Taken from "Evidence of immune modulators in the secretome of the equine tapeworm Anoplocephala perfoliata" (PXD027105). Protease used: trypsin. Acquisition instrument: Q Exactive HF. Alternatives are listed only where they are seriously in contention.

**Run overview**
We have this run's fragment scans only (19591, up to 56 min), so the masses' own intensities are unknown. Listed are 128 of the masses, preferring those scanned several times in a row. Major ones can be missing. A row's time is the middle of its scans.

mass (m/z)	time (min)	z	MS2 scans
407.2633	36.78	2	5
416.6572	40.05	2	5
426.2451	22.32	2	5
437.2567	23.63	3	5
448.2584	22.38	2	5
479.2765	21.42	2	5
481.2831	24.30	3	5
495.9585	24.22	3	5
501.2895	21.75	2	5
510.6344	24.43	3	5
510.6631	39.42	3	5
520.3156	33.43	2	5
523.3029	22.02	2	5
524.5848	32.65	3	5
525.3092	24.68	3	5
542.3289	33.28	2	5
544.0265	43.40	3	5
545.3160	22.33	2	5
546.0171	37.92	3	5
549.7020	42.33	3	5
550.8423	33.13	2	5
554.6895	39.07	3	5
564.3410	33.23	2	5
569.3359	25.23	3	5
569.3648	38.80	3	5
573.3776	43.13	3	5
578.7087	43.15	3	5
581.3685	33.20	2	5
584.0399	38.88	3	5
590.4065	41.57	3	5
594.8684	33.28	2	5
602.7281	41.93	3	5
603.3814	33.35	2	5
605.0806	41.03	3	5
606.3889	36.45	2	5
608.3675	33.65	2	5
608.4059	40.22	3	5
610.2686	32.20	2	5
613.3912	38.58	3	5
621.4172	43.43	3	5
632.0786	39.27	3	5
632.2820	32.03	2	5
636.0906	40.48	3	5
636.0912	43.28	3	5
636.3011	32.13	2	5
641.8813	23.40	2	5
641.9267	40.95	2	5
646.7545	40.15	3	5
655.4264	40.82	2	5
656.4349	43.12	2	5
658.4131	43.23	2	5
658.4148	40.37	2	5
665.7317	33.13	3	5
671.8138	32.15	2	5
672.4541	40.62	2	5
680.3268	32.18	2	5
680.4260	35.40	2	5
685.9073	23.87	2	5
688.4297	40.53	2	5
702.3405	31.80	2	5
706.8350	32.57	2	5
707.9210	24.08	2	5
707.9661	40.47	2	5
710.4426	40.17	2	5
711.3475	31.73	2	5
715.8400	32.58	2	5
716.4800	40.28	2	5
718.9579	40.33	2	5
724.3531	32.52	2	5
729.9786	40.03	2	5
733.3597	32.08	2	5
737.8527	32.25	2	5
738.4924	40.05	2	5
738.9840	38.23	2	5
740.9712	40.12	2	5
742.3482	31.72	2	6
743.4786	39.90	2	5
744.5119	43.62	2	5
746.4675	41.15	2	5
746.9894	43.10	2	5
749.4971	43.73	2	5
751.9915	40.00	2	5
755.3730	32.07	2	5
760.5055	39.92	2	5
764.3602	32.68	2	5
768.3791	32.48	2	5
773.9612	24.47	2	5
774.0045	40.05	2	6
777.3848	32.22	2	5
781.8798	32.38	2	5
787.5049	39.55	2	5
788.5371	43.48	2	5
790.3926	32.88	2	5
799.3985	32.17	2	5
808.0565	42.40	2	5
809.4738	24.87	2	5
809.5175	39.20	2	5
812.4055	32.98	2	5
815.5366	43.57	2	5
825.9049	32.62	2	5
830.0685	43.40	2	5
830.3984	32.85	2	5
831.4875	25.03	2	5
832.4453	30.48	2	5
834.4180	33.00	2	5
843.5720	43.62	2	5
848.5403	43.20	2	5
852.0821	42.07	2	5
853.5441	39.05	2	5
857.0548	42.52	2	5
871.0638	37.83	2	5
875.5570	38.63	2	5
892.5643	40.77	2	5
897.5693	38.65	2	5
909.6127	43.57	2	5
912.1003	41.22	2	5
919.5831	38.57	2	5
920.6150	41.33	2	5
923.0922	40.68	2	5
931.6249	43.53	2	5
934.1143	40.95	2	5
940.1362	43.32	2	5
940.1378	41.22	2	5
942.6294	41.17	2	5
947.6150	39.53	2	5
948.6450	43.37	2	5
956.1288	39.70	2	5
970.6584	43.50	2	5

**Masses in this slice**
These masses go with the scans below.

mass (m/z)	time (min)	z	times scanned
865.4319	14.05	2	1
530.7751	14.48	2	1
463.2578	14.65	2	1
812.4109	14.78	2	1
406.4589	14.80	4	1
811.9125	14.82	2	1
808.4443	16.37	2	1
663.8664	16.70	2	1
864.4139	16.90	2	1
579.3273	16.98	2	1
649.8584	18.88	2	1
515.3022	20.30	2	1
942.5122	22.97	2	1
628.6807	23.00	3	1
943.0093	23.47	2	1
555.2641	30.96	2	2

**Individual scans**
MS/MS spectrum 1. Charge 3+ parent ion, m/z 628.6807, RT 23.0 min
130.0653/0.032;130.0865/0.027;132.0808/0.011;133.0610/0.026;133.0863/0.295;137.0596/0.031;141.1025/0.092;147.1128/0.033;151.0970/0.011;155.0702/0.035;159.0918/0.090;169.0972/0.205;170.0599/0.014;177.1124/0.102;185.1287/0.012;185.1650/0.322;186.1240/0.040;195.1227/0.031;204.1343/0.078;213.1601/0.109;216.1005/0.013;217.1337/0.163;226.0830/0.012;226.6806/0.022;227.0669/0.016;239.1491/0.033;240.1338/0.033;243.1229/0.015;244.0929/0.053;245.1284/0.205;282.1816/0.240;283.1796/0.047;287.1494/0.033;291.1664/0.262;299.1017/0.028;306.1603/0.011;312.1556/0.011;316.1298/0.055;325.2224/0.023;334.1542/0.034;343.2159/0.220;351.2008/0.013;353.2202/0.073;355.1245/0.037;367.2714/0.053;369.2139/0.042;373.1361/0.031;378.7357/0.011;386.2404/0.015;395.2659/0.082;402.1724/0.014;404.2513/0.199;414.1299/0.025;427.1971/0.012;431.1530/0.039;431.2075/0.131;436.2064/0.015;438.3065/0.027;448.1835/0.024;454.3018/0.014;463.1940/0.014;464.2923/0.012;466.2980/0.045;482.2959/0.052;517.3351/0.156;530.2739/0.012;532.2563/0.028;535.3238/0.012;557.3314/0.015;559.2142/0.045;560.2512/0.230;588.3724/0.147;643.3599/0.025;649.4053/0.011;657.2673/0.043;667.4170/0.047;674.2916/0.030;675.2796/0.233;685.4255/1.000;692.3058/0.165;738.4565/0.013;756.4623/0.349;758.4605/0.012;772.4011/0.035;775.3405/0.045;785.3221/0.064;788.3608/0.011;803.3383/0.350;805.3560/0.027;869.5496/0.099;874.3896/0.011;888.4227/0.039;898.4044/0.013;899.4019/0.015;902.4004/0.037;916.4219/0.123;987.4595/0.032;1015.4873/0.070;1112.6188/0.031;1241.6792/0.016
Fragment annotation: y1 +K (147.11), y2 +G (204.13), y3 +S (291.17), y4 +L (404.25), y5 +L (517.34), y6 +A (588.37), y7 +P (685.43), y7++ (343.22), y8 +A (756.46), y8++ (378.74), y9 +I (869.55), y12 +EDQ (1241.68), b2 +VL (213.16), b5 +PFW (643.36), b6 +E (772.40), b8 +DQ (1015.49), y1-NH3 (130.09), y2-H2O (186.12), y4-H2O (386.24), y7-H2O (667.42), y8-H2O (738.46), a2 (185.17), int AP-CO (141.10), int AP (169.10), int IA (185.13), int PF-CO (217.13), int APA (240.13), int DQ (244.09), int PF (245.13), int IAP (282.18), int FW-CO (306.16), int WE (316.13), int FW (334.15), int IAPA (353.22), int EDQ-H2O (355.12), int EDQ (373.14), int PALL (395.27), int PFW (431.21), int PALLS (482.30), int WEDQ (559.21), int PFWE (560.25), int PFWED (675.28), int PFWEDQ (803.34), imm. W (159.09)
Leading candidate: VLPFWEDQIAPALLSGK
Estimated probability: 99%

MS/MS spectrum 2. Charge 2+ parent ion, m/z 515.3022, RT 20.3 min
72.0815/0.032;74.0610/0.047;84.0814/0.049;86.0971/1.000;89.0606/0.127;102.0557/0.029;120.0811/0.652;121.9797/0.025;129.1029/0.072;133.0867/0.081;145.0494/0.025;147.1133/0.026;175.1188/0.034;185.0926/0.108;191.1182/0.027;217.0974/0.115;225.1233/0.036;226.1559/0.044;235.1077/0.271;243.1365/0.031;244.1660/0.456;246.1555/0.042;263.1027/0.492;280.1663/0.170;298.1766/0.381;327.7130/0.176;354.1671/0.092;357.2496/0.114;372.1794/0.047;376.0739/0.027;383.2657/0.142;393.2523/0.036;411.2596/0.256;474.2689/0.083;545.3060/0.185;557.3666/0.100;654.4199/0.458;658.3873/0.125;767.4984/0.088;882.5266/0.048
Fragment annotation: y1 +K (147.11), y2 +P (244.17), y3 +L (357.25), y5 +SI (557.37), y6 +P (654.42), y6++ (327.71), y7 +I (767.50), y8 +D (882.53), b2 +FD (263.10), y1-H2O (129.10), y2-H2O (226.16), a2 (235.11), int PS (185.09), int IPS-H2O (280.17), int IPS (298.18), int IPSI (411.26), imm. K-NH3 (84.08), imm. L/I (86.10), imm. F (120.08)
Leading candidate: FDIPSILPK
Estimated probability: 99%

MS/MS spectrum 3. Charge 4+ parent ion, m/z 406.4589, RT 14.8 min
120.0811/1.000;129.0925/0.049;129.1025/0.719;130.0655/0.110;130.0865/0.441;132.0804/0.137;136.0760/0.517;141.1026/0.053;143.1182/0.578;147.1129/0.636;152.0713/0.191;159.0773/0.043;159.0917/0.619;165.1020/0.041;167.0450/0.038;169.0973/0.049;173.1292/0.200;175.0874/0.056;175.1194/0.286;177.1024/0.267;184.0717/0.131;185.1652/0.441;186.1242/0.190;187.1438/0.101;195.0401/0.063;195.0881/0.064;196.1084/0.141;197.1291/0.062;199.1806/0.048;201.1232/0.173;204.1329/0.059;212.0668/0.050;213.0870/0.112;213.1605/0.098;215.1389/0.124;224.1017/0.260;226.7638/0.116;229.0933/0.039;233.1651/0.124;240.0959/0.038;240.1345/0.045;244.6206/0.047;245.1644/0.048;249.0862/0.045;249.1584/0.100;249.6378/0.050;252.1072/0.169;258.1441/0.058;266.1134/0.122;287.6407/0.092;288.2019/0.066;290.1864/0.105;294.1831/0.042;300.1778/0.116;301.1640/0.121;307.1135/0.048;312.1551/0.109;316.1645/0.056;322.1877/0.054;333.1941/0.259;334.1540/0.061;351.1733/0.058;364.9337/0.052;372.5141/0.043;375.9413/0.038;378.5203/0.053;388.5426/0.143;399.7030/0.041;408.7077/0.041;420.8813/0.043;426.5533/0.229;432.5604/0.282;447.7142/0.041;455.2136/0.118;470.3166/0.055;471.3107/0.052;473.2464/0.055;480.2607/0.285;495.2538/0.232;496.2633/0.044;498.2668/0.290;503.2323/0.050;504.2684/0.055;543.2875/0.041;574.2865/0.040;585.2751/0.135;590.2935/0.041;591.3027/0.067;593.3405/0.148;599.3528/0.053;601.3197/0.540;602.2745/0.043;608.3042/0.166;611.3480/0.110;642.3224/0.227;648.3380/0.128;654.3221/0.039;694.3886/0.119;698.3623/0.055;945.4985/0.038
Fragment annotation: y1 +K (147.11), y2 +W (333.19), y3 +F (480.26), y4 +L (593.34), y5 +T (694.39), y7 +NH (945.50), y7++ (473.25), y9++ +HV (591.30), y11++ +GG (648.34), y11+++ (432.56), b2 +NN (229.09), y1-H2O (129.10), y1-NH3 (130.09), y2-NH3 (316.16), b2-NH3 (212.07), int GGH (252.11), imm. F (120.08), imm. W (159.09)
Leading candidate: NNVGGHVNHTLFWK
Estimated probability: 99%

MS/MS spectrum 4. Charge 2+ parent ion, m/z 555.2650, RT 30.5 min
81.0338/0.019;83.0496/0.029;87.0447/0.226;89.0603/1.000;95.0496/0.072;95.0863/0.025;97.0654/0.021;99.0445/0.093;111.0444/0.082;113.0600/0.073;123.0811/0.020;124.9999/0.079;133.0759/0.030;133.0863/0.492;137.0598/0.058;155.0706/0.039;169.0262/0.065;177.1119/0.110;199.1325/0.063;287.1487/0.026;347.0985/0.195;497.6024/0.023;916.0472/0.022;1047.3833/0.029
Fragment annotation: none
Leading candidate: unknown

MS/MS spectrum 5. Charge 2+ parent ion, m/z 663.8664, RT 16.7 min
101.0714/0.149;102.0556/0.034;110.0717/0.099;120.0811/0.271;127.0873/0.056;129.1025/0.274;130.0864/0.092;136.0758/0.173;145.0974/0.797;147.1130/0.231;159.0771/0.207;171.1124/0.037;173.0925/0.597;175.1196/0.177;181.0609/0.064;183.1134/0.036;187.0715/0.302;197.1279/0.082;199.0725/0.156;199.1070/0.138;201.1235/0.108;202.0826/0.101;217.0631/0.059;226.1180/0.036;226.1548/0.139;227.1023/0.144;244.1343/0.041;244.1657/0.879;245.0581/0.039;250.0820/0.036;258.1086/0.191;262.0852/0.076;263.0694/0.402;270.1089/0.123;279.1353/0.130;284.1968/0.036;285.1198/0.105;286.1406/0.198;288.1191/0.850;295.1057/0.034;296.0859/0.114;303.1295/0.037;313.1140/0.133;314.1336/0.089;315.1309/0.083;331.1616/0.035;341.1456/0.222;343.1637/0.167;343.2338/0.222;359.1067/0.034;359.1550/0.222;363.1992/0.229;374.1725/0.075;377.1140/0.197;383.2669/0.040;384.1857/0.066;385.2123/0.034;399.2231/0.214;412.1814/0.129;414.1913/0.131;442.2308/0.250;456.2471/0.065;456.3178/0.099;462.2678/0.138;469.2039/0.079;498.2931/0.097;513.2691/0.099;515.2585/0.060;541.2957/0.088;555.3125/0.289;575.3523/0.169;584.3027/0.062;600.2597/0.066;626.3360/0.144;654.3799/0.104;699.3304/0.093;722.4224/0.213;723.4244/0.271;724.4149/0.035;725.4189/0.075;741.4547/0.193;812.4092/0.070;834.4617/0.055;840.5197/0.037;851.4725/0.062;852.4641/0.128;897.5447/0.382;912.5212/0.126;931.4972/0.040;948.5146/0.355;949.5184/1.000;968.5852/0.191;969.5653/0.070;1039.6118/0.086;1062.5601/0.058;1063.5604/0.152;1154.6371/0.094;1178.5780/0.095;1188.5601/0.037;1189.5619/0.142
Fragment annotation: y1 +K (147.11), y2 +P (244.17), y3 +V (343.23), y4 +I (456.32), y7 +DAV (741.45), y8 +V (840.52), y9 +G (897.54), y10 +A (968.59), y11 +A (1039.61), y12 +D (1154.64), b2 +TA (173.09), b3 +D (288.12), b4 +A (359.16), y1-H2O (129.10), y1-NH3 (130.09), y2-H2O (226.15), b3-H2O (270.11), b4-H2O (341.15), b5-H2O (412.18), b6-H2O (469.20), a2 (145.10), a4 (331.16), int ADA (258.11), int AVI (284.20), int VDA (286.14), int DAAG (315.13), int AGVD (343.16), int AVIV (383.27), int DAVI (399.22)
Leading candidate: TADAAGVDAVIVPK
Estimated probability: 99%

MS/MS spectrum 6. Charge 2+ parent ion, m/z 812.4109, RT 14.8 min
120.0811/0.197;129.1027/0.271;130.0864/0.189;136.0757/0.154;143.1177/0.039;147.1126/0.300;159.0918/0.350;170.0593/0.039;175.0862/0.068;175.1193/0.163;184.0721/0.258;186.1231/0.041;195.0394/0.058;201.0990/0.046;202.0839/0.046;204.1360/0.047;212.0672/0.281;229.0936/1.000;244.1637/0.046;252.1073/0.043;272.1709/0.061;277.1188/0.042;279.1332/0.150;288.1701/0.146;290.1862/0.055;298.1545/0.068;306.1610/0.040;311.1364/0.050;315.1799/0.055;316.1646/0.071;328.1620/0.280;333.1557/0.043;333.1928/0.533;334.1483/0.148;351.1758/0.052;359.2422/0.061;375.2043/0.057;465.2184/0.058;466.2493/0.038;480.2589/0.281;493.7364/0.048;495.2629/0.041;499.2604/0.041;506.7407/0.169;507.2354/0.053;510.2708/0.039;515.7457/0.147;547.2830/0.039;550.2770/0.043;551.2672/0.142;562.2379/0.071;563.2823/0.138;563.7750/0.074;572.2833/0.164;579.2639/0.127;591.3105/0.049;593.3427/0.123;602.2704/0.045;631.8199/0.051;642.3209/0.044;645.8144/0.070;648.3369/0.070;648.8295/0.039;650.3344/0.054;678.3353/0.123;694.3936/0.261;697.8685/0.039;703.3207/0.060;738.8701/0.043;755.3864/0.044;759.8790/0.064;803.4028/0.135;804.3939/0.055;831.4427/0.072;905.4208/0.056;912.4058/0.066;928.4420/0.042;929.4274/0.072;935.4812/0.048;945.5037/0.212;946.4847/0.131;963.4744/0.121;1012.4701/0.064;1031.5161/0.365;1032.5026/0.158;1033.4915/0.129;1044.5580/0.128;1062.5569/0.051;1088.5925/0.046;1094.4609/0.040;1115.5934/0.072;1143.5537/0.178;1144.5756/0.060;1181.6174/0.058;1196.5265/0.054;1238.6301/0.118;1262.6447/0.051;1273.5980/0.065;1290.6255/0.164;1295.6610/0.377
Fragment annotation: y1 +K (147.11), y2 +W (333.19), y3 +F (480.26), y4 +L (593.34), y5 +T (694.39), y6 +H (831.44), y7 +N (945.50), y8 +V (1044.56), y9 +H (1181.62), y9++ (591.31), y10 +G (1238.63), y11 +G (1295.66), y11++ (648.34), y12++ +V (697.87), b2 +NN (229.09), b3 +V (328.16), b6 +GGH (579.26), b7 +V (678.34), b9 +NH (929.43), b9++ (465.22), b10++ +T (515.75), b11 +L (1143.55), b11++ (572.28), b12 +F (1290.63), b12++ (645.81), b13++ +W (738.87), y1-H2O (129.10), y1-NH3 (130.09), y2-H2O (315.18), y2-NH3 (316.16), b2-NH3 (212.07), b3-NH3 (311.14), b6-NH3 (562.24), b9-NH3 (912.41), b10-H2O (1012.47), b10-H2O++ (506.74), b10-NH3++ (507.24), b11-H2O++ (563.28), b11-NH3++ (563.78), b12-NH3 (1273.60), a2 (201.10), a6 (551.27), a7 (650.33), precursor-NH3++ (803.40), int NH (252.11), int HVN (351.18), imm. F (120.08), imm. W (159.09)
Leading candidate: NNVGGHVNHTLFWK via the M+1 peak
Estimated probability: 99%

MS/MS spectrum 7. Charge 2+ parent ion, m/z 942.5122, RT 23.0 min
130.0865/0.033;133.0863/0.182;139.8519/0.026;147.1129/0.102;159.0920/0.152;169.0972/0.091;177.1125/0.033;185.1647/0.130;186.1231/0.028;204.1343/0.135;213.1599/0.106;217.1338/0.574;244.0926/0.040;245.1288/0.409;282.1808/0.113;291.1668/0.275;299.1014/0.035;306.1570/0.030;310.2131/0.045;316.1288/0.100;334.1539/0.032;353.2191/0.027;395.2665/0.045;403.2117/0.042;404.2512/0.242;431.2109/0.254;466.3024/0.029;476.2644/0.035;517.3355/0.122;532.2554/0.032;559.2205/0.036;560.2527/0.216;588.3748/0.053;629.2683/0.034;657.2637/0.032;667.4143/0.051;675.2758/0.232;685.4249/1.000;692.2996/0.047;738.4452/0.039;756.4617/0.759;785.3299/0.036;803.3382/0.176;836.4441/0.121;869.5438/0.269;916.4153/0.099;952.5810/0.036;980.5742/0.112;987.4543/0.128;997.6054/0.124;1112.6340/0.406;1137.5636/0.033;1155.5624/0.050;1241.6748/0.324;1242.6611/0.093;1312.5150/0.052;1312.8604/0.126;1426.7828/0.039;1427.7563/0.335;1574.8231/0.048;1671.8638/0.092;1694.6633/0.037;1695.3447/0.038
Same neutral mass as scan 1, in a different charge state and at about the same time. Shared peaks include that scan's y3, y4, y5, y6, y7, y8, y9 and y12.
Fragment annotation: y1 +K (147.11), y2 +G (204.13), y3 +S (291.17), y4 +L (404.25), y5 +L (517.34), y6 +A (588.37), y7 +P (685.42), y8 +A (756.46), y9 +I (869.54), y10 +Q (997.61), y11 +D (1112.63), y12 +E (1241.67), y13 +W (1427.76), y14 +F (1574.82), y15 +P (1671.86), y15++ (836.44), b2 +VL (213.16), b3 +P (310.21), y1-NH3 (130.09), y2-H2O (186.12), y7-H2O (667.41), y8-H2O (738.45), y10-NH3 (980.57), a2 (185.16), int AP (169.10), int PF-CO (217.13), int DQ (244.09), int PF (245.13), int IAP (282.18), int WE (316.13), int FW (334.15), int IAPA (353.22), int PALL (395.27), int PFW (431.21), int PFWE (560.25), int PFWED (675.28), int PFWEDQ (803.34), imm. W (159.09)
Leading candidate: VLPFWEDQIAPALLSGK
Estimated probability: 99%

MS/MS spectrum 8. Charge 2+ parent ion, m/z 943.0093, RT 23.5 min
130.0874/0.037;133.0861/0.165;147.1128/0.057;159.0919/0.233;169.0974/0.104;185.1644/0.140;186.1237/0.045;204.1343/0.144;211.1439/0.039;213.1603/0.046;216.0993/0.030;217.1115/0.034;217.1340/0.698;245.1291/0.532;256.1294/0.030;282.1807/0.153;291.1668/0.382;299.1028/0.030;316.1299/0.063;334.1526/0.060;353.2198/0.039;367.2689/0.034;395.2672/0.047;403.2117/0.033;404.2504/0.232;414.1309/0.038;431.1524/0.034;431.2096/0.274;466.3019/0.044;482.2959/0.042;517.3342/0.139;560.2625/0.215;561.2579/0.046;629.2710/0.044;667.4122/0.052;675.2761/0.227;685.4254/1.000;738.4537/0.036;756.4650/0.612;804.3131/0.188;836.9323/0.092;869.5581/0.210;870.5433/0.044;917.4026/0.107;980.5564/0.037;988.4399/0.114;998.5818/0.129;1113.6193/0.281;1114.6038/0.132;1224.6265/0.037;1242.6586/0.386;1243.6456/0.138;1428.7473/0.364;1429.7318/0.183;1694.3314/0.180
Compared with scan 1, this peptide measures about 0.98 Da heavier. Recurring here: scan 1's b2, y1, y2, y3, y4, y5, y7 and y8. Moved by the same mass: that scan's y12 to 1242.66.
Fragment annotation: y1 +K (147.11), y2 +G (204.13), y3 +S (291.17), y4 +L (404.25), y5 +L (517.33), y7 +PA (685.43), y8 +A (756.47), y10 +Q(+0.98)I (998.58), y11 +D (1113.62), y12 +E (1242.66), y13 +W (1428.75), y15++ +PF (836.93), b2 +VL (213.16), y1-NH3 (130.09), y2-H2O (186.12), y7-H2O (667.41), y8-H2O (738.45), a2 (185.16), int AP (169.10), int LP (211.14), int PF-CO (217.13), int PF (245.13), int IAP (282.18), int WE (316.13), int FW (334.15), int IAPA (353.22), int PALL (395.27), int PFW (431.21), int PALLS (482.30), int PFWED (675.28), imm. W (159.09)
Leading candidate: VLPFWEDQ(+0.98)IAPALLSGK
Estimated probability: 98%

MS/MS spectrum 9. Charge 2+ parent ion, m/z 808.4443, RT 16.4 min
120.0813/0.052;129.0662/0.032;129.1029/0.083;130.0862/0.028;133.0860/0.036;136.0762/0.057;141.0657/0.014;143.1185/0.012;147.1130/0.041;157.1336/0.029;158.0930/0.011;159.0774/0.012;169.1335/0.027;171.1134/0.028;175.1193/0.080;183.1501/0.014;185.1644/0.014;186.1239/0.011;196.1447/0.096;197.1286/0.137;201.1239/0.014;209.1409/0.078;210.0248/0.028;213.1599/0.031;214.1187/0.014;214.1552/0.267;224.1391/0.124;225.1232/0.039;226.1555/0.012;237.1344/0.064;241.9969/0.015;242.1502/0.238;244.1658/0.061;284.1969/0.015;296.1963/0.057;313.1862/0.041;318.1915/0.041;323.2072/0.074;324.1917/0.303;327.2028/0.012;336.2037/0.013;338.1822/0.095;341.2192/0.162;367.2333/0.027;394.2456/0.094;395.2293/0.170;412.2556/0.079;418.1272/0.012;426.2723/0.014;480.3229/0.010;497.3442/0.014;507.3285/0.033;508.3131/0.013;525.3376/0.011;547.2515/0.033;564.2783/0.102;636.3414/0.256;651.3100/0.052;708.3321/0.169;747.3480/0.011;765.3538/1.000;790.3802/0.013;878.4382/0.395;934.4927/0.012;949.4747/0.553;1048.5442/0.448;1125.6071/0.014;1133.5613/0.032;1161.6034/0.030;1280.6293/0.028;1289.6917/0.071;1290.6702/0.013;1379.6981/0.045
Fragment annotation: y1 +R (175.12), y2 +Y (338.18), y4 +PE (564.28), y5 +S (651.31), y6 +G (708.33), y7 +G (765.35), y8 +L (878.44), y9 +A (949.47), y10 +V (1048.54), y12 +QL (1289.69), b2 +VA (171.11), y1-NH3 (158.09), y4-NH3 (547.25), y7-H2O (747.35), y12-H2O++ (636.34), a2 (143.12), int LV-CO (185.16), int LV (213.16), int QL-CO (214.16), int QL (242.15), int LVA (284.20), int QLV (341.22), int QLVA (412.26), imm. Y (136.08)
Leading candidate: VARQLVALGGSPEYR
Estimated probability: 99%

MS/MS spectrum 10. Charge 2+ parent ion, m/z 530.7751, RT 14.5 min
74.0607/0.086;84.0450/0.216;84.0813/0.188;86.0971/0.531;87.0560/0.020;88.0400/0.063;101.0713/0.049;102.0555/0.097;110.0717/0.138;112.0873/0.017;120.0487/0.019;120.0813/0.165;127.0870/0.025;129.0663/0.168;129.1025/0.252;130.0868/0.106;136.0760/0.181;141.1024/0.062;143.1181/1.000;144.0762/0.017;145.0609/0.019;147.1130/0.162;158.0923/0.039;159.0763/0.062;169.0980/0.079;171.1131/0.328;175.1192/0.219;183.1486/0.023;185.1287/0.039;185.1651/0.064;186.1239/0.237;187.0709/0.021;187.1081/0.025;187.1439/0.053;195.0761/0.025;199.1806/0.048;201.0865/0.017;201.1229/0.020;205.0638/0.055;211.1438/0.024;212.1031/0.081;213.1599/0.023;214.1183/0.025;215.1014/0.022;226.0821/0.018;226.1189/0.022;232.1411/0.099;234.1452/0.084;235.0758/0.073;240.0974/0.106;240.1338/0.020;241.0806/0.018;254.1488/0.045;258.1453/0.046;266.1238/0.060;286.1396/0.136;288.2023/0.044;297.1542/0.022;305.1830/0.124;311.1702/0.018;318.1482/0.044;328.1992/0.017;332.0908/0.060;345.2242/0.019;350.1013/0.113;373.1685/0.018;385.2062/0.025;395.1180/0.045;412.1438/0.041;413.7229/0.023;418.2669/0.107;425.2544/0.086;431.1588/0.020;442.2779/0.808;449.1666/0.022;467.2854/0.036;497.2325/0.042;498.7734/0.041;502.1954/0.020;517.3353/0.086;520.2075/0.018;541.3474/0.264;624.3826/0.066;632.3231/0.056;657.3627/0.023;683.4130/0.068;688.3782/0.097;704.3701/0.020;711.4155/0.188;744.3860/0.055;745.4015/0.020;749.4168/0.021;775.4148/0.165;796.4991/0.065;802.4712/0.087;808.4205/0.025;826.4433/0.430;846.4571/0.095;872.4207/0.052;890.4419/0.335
Fragment annotation: y1 +R (175.12), y2 +G (232.14), y3 +I (345.22), y4 +P (442.28), y5 +V (541.35), y6 +M(+15.99) (688.38), y7 +S (775.41), y8 +D (890.44), b2 +AV (171.11), b3 +D (286.14), b4 +S (373.17), b5 +M(+15.99) (520.21), y1-NH3 (158.09), y3-NH3 (328.20), y4-NH3 (425.25), y6-CH4SO (624.38), y7-CH4SO (711.42), y8-CH4SO (826.44), b5-H2O (502.20), a2 (143.12), a3 (258.15), int PI-CO (183.15), int VD-CO (187.11), int PI (211.14), int VD (215.10), int SM(+15.99) (235.08), int DSM(+15.99)-H2O (332.09), int DSM(+15.99) (350.10), imm. L/I (86.10), imm. D (88.04), imm. R-NH3 (112.09)
Leading candidate: AVDSM(+15.99)VPIGR
Estimated probability: 99%

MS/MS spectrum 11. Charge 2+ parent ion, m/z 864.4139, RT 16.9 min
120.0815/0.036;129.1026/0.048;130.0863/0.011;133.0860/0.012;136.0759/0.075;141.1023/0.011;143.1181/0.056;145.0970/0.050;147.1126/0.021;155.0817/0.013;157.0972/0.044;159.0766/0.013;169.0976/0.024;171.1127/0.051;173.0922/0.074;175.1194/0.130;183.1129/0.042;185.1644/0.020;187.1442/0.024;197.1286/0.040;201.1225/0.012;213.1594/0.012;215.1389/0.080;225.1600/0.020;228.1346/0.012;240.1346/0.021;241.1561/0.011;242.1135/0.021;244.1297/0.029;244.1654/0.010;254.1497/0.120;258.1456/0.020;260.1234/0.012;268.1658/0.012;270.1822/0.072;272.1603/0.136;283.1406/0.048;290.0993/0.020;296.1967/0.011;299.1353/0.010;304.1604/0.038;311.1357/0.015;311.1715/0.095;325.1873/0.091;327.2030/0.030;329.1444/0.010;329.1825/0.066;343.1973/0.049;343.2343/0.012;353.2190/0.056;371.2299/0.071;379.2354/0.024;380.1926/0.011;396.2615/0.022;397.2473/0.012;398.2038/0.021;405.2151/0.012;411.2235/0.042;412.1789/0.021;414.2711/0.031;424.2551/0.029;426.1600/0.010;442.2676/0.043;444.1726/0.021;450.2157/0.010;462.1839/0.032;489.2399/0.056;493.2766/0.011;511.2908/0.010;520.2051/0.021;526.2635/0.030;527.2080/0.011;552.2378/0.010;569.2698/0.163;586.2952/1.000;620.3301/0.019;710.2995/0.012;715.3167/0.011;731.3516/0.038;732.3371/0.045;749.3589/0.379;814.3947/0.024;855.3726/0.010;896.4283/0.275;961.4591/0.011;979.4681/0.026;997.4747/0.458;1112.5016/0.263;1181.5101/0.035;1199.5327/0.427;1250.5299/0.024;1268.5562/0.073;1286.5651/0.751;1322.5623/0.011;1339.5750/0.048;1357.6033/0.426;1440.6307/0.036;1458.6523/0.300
Fragment annotation: y1 +R (175.12), y2 +E (304.16), y4 +GQ (489.24), y5 +P (586.30), y6 +Y (749.36), y7 +F (896.43), y8 +T (997.47), y9 +D (1112.50), y10 +S (1199.53), y11 +S (1286.57), y12 +A (1357.60), y13 +T (1458.65), b2 +VG (157.10), b3 +I (270.18), b4 +T (371.23), b5 +A (442.27), b8 +SSD (731.35), b10 +TF (979.47), y5-NH3 (569.27), y6-NH3 (732.34), y11-H2O (1268.56), y13-H2O (1440.63), b4-H2O (353.22), b5-H2O (424.26), b6-H2O (511.29), b9-H2O (814.39), b10-H2O (961.46), a2 (129.10), a4 (343.23), a5 (414.27), int GI-CO (143.12), int TA-CO (145.10), int PG (155.08), int AS (159.08), int GI (171.11), int TA (173.09), int IT-CO (187.14), int IT-H2O (197.13), int IT (215.14), int TAS-H2O (242.11), int GIT-H2O (254.15), int TAS (260.12), int GIT (272.16), int PGQ (283.14), int SSD (290.10), int GITA (343.20), imm. F (120.08), imm. Y (136.08)
Leading candidate: VGITASSDTFYPGQER
Estimated probability: 99%

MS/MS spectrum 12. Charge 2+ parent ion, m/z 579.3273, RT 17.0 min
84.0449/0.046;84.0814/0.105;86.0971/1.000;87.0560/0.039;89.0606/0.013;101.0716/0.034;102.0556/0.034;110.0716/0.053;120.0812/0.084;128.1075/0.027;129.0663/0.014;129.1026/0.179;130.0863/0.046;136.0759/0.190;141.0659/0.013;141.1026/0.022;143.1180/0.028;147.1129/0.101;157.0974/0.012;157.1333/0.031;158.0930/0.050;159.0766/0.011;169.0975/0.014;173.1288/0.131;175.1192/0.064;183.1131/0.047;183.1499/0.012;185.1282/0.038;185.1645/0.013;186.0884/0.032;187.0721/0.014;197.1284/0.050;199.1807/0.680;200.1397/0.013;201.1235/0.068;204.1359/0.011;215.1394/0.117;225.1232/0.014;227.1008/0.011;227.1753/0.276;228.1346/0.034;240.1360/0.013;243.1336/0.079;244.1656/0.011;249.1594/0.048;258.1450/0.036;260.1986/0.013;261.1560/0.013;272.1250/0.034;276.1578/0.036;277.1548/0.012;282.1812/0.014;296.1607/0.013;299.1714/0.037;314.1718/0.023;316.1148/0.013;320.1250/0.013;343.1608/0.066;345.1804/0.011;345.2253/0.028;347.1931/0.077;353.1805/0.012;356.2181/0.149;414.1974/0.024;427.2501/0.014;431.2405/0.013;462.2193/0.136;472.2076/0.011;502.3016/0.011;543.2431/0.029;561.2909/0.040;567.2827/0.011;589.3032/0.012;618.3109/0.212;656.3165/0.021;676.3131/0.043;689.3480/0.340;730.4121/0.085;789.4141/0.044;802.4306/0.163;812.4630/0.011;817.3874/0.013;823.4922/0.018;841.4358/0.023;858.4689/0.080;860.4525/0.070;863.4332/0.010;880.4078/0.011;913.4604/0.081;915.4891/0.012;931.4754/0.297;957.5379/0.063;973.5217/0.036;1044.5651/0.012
Fragment annotation: y1 +K (147.11), y2 +E (276.16), y3 +A (347.19), y4 +D (462.22), y5 +V (561.29), y6 +G (618.31), y7 +A (689.35), y7++ (345.18), y8 +I (802.43), y9 +E (931.48), y10 +I (1044.57), b2 +LI (227.18), b3 +E (356.22), y1-H2O (129.10), y1-NH3 (130.09), y2-H2O (258.15), y9-H2O (913.46), a2 (199.18), int AG-CO (101.07), int AG (129.07), int GV (157.10), int IA-CO (157.13), int DA-CO (159.08), int IA (185.13), int DA (187.07), int IE-CO (215.14), int IE-H2O (225.12), int AGV (228.13), int IE (243.13), int GVD (272.13), int EIA-H2O (296.16), int EIA (314.17), int DAE (316.11), int AGVD (343.16), imm. E-H2O (84.04), imm. K-NH3 (84.08), imm. L/I (86.10), imm. E (102.06)
Leading candidate: LIEIAGVDAEK
Estimated probability: 90%

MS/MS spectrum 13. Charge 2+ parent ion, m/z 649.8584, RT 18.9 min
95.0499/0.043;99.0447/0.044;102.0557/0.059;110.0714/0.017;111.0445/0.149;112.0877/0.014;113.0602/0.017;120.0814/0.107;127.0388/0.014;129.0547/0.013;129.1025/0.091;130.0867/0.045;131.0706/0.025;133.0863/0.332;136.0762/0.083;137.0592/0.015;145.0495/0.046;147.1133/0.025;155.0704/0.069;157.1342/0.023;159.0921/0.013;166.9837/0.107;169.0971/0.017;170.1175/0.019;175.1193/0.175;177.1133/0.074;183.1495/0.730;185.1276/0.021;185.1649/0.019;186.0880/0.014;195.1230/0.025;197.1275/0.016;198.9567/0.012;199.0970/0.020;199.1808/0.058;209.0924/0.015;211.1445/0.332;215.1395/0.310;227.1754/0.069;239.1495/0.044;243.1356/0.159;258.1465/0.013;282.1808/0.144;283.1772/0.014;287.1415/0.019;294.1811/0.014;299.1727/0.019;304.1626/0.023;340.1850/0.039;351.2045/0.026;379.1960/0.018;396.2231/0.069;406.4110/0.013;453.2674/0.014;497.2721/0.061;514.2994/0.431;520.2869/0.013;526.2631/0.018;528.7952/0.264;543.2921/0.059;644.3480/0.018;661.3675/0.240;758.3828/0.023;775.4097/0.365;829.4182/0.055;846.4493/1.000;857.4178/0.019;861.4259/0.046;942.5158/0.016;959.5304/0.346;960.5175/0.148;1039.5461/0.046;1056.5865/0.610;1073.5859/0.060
Fragment annotation: y1 +R (175.12), y2 +E (304.16), y4 +PI (514.30), y5 +F (661.37), y6 +N (775.41), y7 +A (846.45), y8 +L (959.53), y9 +P (1056.59), y9++ (528.80), b2 +IE (243.14), b3 +P (340.19), b4 +L (453.27), y4-NH3 (497.27), y5-NH3 (644.35), y6-NH3 (758.38), y7-NH3 (829.42), y8-NH3 (942.52), y9-NH3++ (520.29), a2 (215.14), int LA-CO (157.13), int PL-CO (183.15), int LA (185.13), int AN (186.09), int PL (211.14), int PLA (282.18), int LAN (299.17), int PLAN (396.22), int PLANF (543.29), imm. E (102.06), imm. R-NH3 (112.09), imm. F (120.08)
Leading candidate: IEPLANFPIER
Estimated probability: 99%

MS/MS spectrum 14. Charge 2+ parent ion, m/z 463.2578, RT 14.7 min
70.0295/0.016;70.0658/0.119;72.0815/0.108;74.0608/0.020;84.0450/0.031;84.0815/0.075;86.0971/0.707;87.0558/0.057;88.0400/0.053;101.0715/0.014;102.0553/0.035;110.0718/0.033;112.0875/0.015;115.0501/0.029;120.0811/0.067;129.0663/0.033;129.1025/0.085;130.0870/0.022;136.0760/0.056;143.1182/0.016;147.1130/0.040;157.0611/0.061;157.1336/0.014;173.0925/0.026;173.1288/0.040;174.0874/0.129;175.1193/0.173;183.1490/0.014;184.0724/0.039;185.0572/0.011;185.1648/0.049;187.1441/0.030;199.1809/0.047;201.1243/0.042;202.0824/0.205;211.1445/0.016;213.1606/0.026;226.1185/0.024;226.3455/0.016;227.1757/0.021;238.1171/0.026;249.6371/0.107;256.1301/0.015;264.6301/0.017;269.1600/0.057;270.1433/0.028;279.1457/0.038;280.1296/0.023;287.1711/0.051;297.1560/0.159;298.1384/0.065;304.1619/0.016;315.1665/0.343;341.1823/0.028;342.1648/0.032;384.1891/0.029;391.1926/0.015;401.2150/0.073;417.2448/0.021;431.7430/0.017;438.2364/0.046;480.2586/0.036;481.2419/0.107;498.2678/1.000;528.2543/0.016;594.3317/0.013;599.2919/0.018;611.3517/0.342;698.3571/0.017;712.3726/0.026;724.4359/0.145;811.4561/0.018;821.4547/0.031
Fragment annotation: y1 +R (175.12), y2 +E (304.16), y3 +P (401.22), y4 +P (498.27), y4++ (249.64), y5 +L (611.35), y6 +L (724.44), b2 +NS (202.08), b3 +L (315.17), y3-NH3 (384.19), y4-H2O (480.26), y4-NH3 (481.24), b2-H2O (184.07), b2-NH3 (185.06), b3-H2O (297.16), b3-NH3 (298.14), a1 (87.06), a2 (174.09), a3 (287.17), int SL-CO (173.13), int LP-CO (183.15), int LL-CO (199.18), int SL (201.12), int LP (211.14), int LL (227.18), imm. P (70.07), imm. E-H2O (84.05), imm. L/I (86.10), imm. E (102.06), imm. R-NH3 (112.09)
Leading candidate: NSLLPPER
Estimated probability: 99%

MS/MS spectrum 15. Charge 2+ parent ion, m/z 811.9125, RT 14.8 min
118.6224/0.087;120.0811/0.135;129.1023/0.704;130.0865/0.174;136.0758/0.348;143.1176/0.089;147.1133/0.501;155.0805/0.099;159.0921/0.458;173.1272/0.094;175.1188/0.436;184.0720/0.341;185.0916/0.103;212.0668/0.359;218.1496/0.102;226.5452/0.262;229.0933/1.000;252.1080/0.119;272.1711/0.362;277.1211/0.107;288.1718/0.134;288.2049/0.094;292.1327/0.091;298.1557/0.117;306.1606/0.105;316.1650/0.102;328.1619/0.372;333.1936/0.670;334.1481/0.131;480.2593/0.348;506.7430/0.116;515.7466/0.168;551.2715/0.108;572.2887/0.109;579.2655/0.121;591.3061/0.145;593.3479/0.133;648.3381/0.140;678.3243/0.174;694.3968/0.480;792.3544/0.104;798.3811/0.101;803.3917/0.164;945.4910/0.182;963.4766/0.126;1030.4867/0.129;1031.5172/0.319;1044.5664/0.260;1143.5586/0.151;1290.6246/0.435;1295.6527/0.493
Same neutral mass as scan 3, at another charge and at about the same time. Shared peaks include that scan's b2, y1, y2, y3, y4, y5, y7 and y11++.
Fragment annotation: y1 +K (147.11), y2 +W (333.19), y3 +F (480.26), y4 +L (593.35), y5 +T (694.40), y7 +NH (945.49), y8 +V (1044.57), y11 +GGH (1295.65), y11++ (648.34), b2 +NN (229.09), b3 +V (328.16), b6 +GGH (579.27), b7 +V (678.32), b10 +NHT (1030.49), b10++ (515.75), b11 +L (1143.56), b11++ (572.29), b12 +F (1290.62), y1-H2O (129.10), y1-NH3 (130.09), y2-NH3 (316.17), b2-NH3 (212.07), b10-H2O++ (506.74), a6 (551.27), precursor-NH3++ (803.39), int NH (252.11), imm. F (120.08), imm. W (159.09)
Leading candidate: NNVGGHVNHTLFWK
Estimated probability: 99%

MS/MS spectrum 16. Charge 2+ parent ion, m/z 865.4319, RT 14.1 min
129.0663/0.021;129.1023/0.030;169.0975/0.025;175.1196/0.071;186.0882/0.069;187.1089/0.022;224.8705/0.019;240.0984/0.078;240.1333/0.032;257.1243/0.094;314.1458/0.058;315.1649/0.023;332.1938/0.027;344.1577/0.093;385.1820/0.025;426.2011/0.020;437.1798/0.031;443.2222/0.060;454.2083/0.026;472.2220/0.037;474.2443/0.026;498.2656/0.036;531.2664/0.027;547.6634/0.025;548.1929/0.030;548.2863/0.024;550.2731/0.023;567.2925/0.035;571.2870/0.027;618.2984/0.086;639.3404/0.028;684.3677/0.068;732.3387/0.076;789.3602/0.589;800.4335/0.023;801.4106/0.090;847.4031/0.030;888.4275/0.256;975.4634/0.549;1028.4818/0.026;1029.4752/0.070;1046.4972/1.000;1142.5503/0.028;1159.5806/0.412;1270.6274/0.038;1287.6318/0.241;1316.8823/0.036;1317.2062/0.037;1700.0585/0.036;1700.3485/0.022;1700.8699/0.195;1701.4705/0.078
Fragment annotation: y1 +R (175.12), y4 +GQN (474.24), y5 +G (531.27), y6 +S (618.30), y7 +N (732.34), y8 +G (789.36), y9 +V (888.43), y10 +S (975.46), y11 +A (1046.50), y12 +I (1159.58), y13 +Q (1287.63), b2 +VS (187.11), b4 +AG (315.16), b5 +Q (443.22), b6 +Q (571.29), b7 +I (684.37), y11-H2O (1028.48), y11-NH3 (1029.48), y12-NH3 (1142.55), y13-NH3 (1270.63), b2-H2O (169.10), b3-H2O (240.13), b5-NH3 (426.20), int AG (129.07), int GQ (186.09), int QQ (257.12), int GQQ (314.15), int SAGQ (344.16), int AGQQ (385.18)
Leading candidate: VSAGQQIASVGNSGGQNR
Estimated probability: 99%

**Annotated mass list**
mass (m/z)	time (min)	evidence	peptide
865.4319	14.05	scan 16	VSAGQQIASVGNSGGQNR
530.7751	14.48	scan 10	AVDSM(+15.99)VPIGR
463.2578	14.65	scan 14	NSLLPPER
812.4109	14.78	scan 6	NNVGGHVNHTLFWK via the M+1 peak
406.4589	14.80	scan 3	NNVGGHVNHTLFWK
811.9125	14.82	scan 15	NNVGGHVNHTLFWK
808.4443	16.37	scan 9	VARQLVALGGSPEYR
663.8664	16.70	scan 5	TADAAGVDAVIVPK
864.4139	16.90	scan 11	VGITASSDTFYPGQER
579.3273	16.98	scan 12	LIEIAGVDAEK
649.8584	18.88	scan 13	IEPLANFPIER
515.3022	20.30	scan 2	FDIPSILPK
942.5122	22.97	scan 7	VLPFWEDQIAPALLSGK
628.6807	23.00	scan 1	VLPFWEDQIAPALLSGK
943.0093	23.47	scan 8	VLPFWEDQ(+0.98)IAPALLSGK
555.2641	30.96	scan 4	not assigned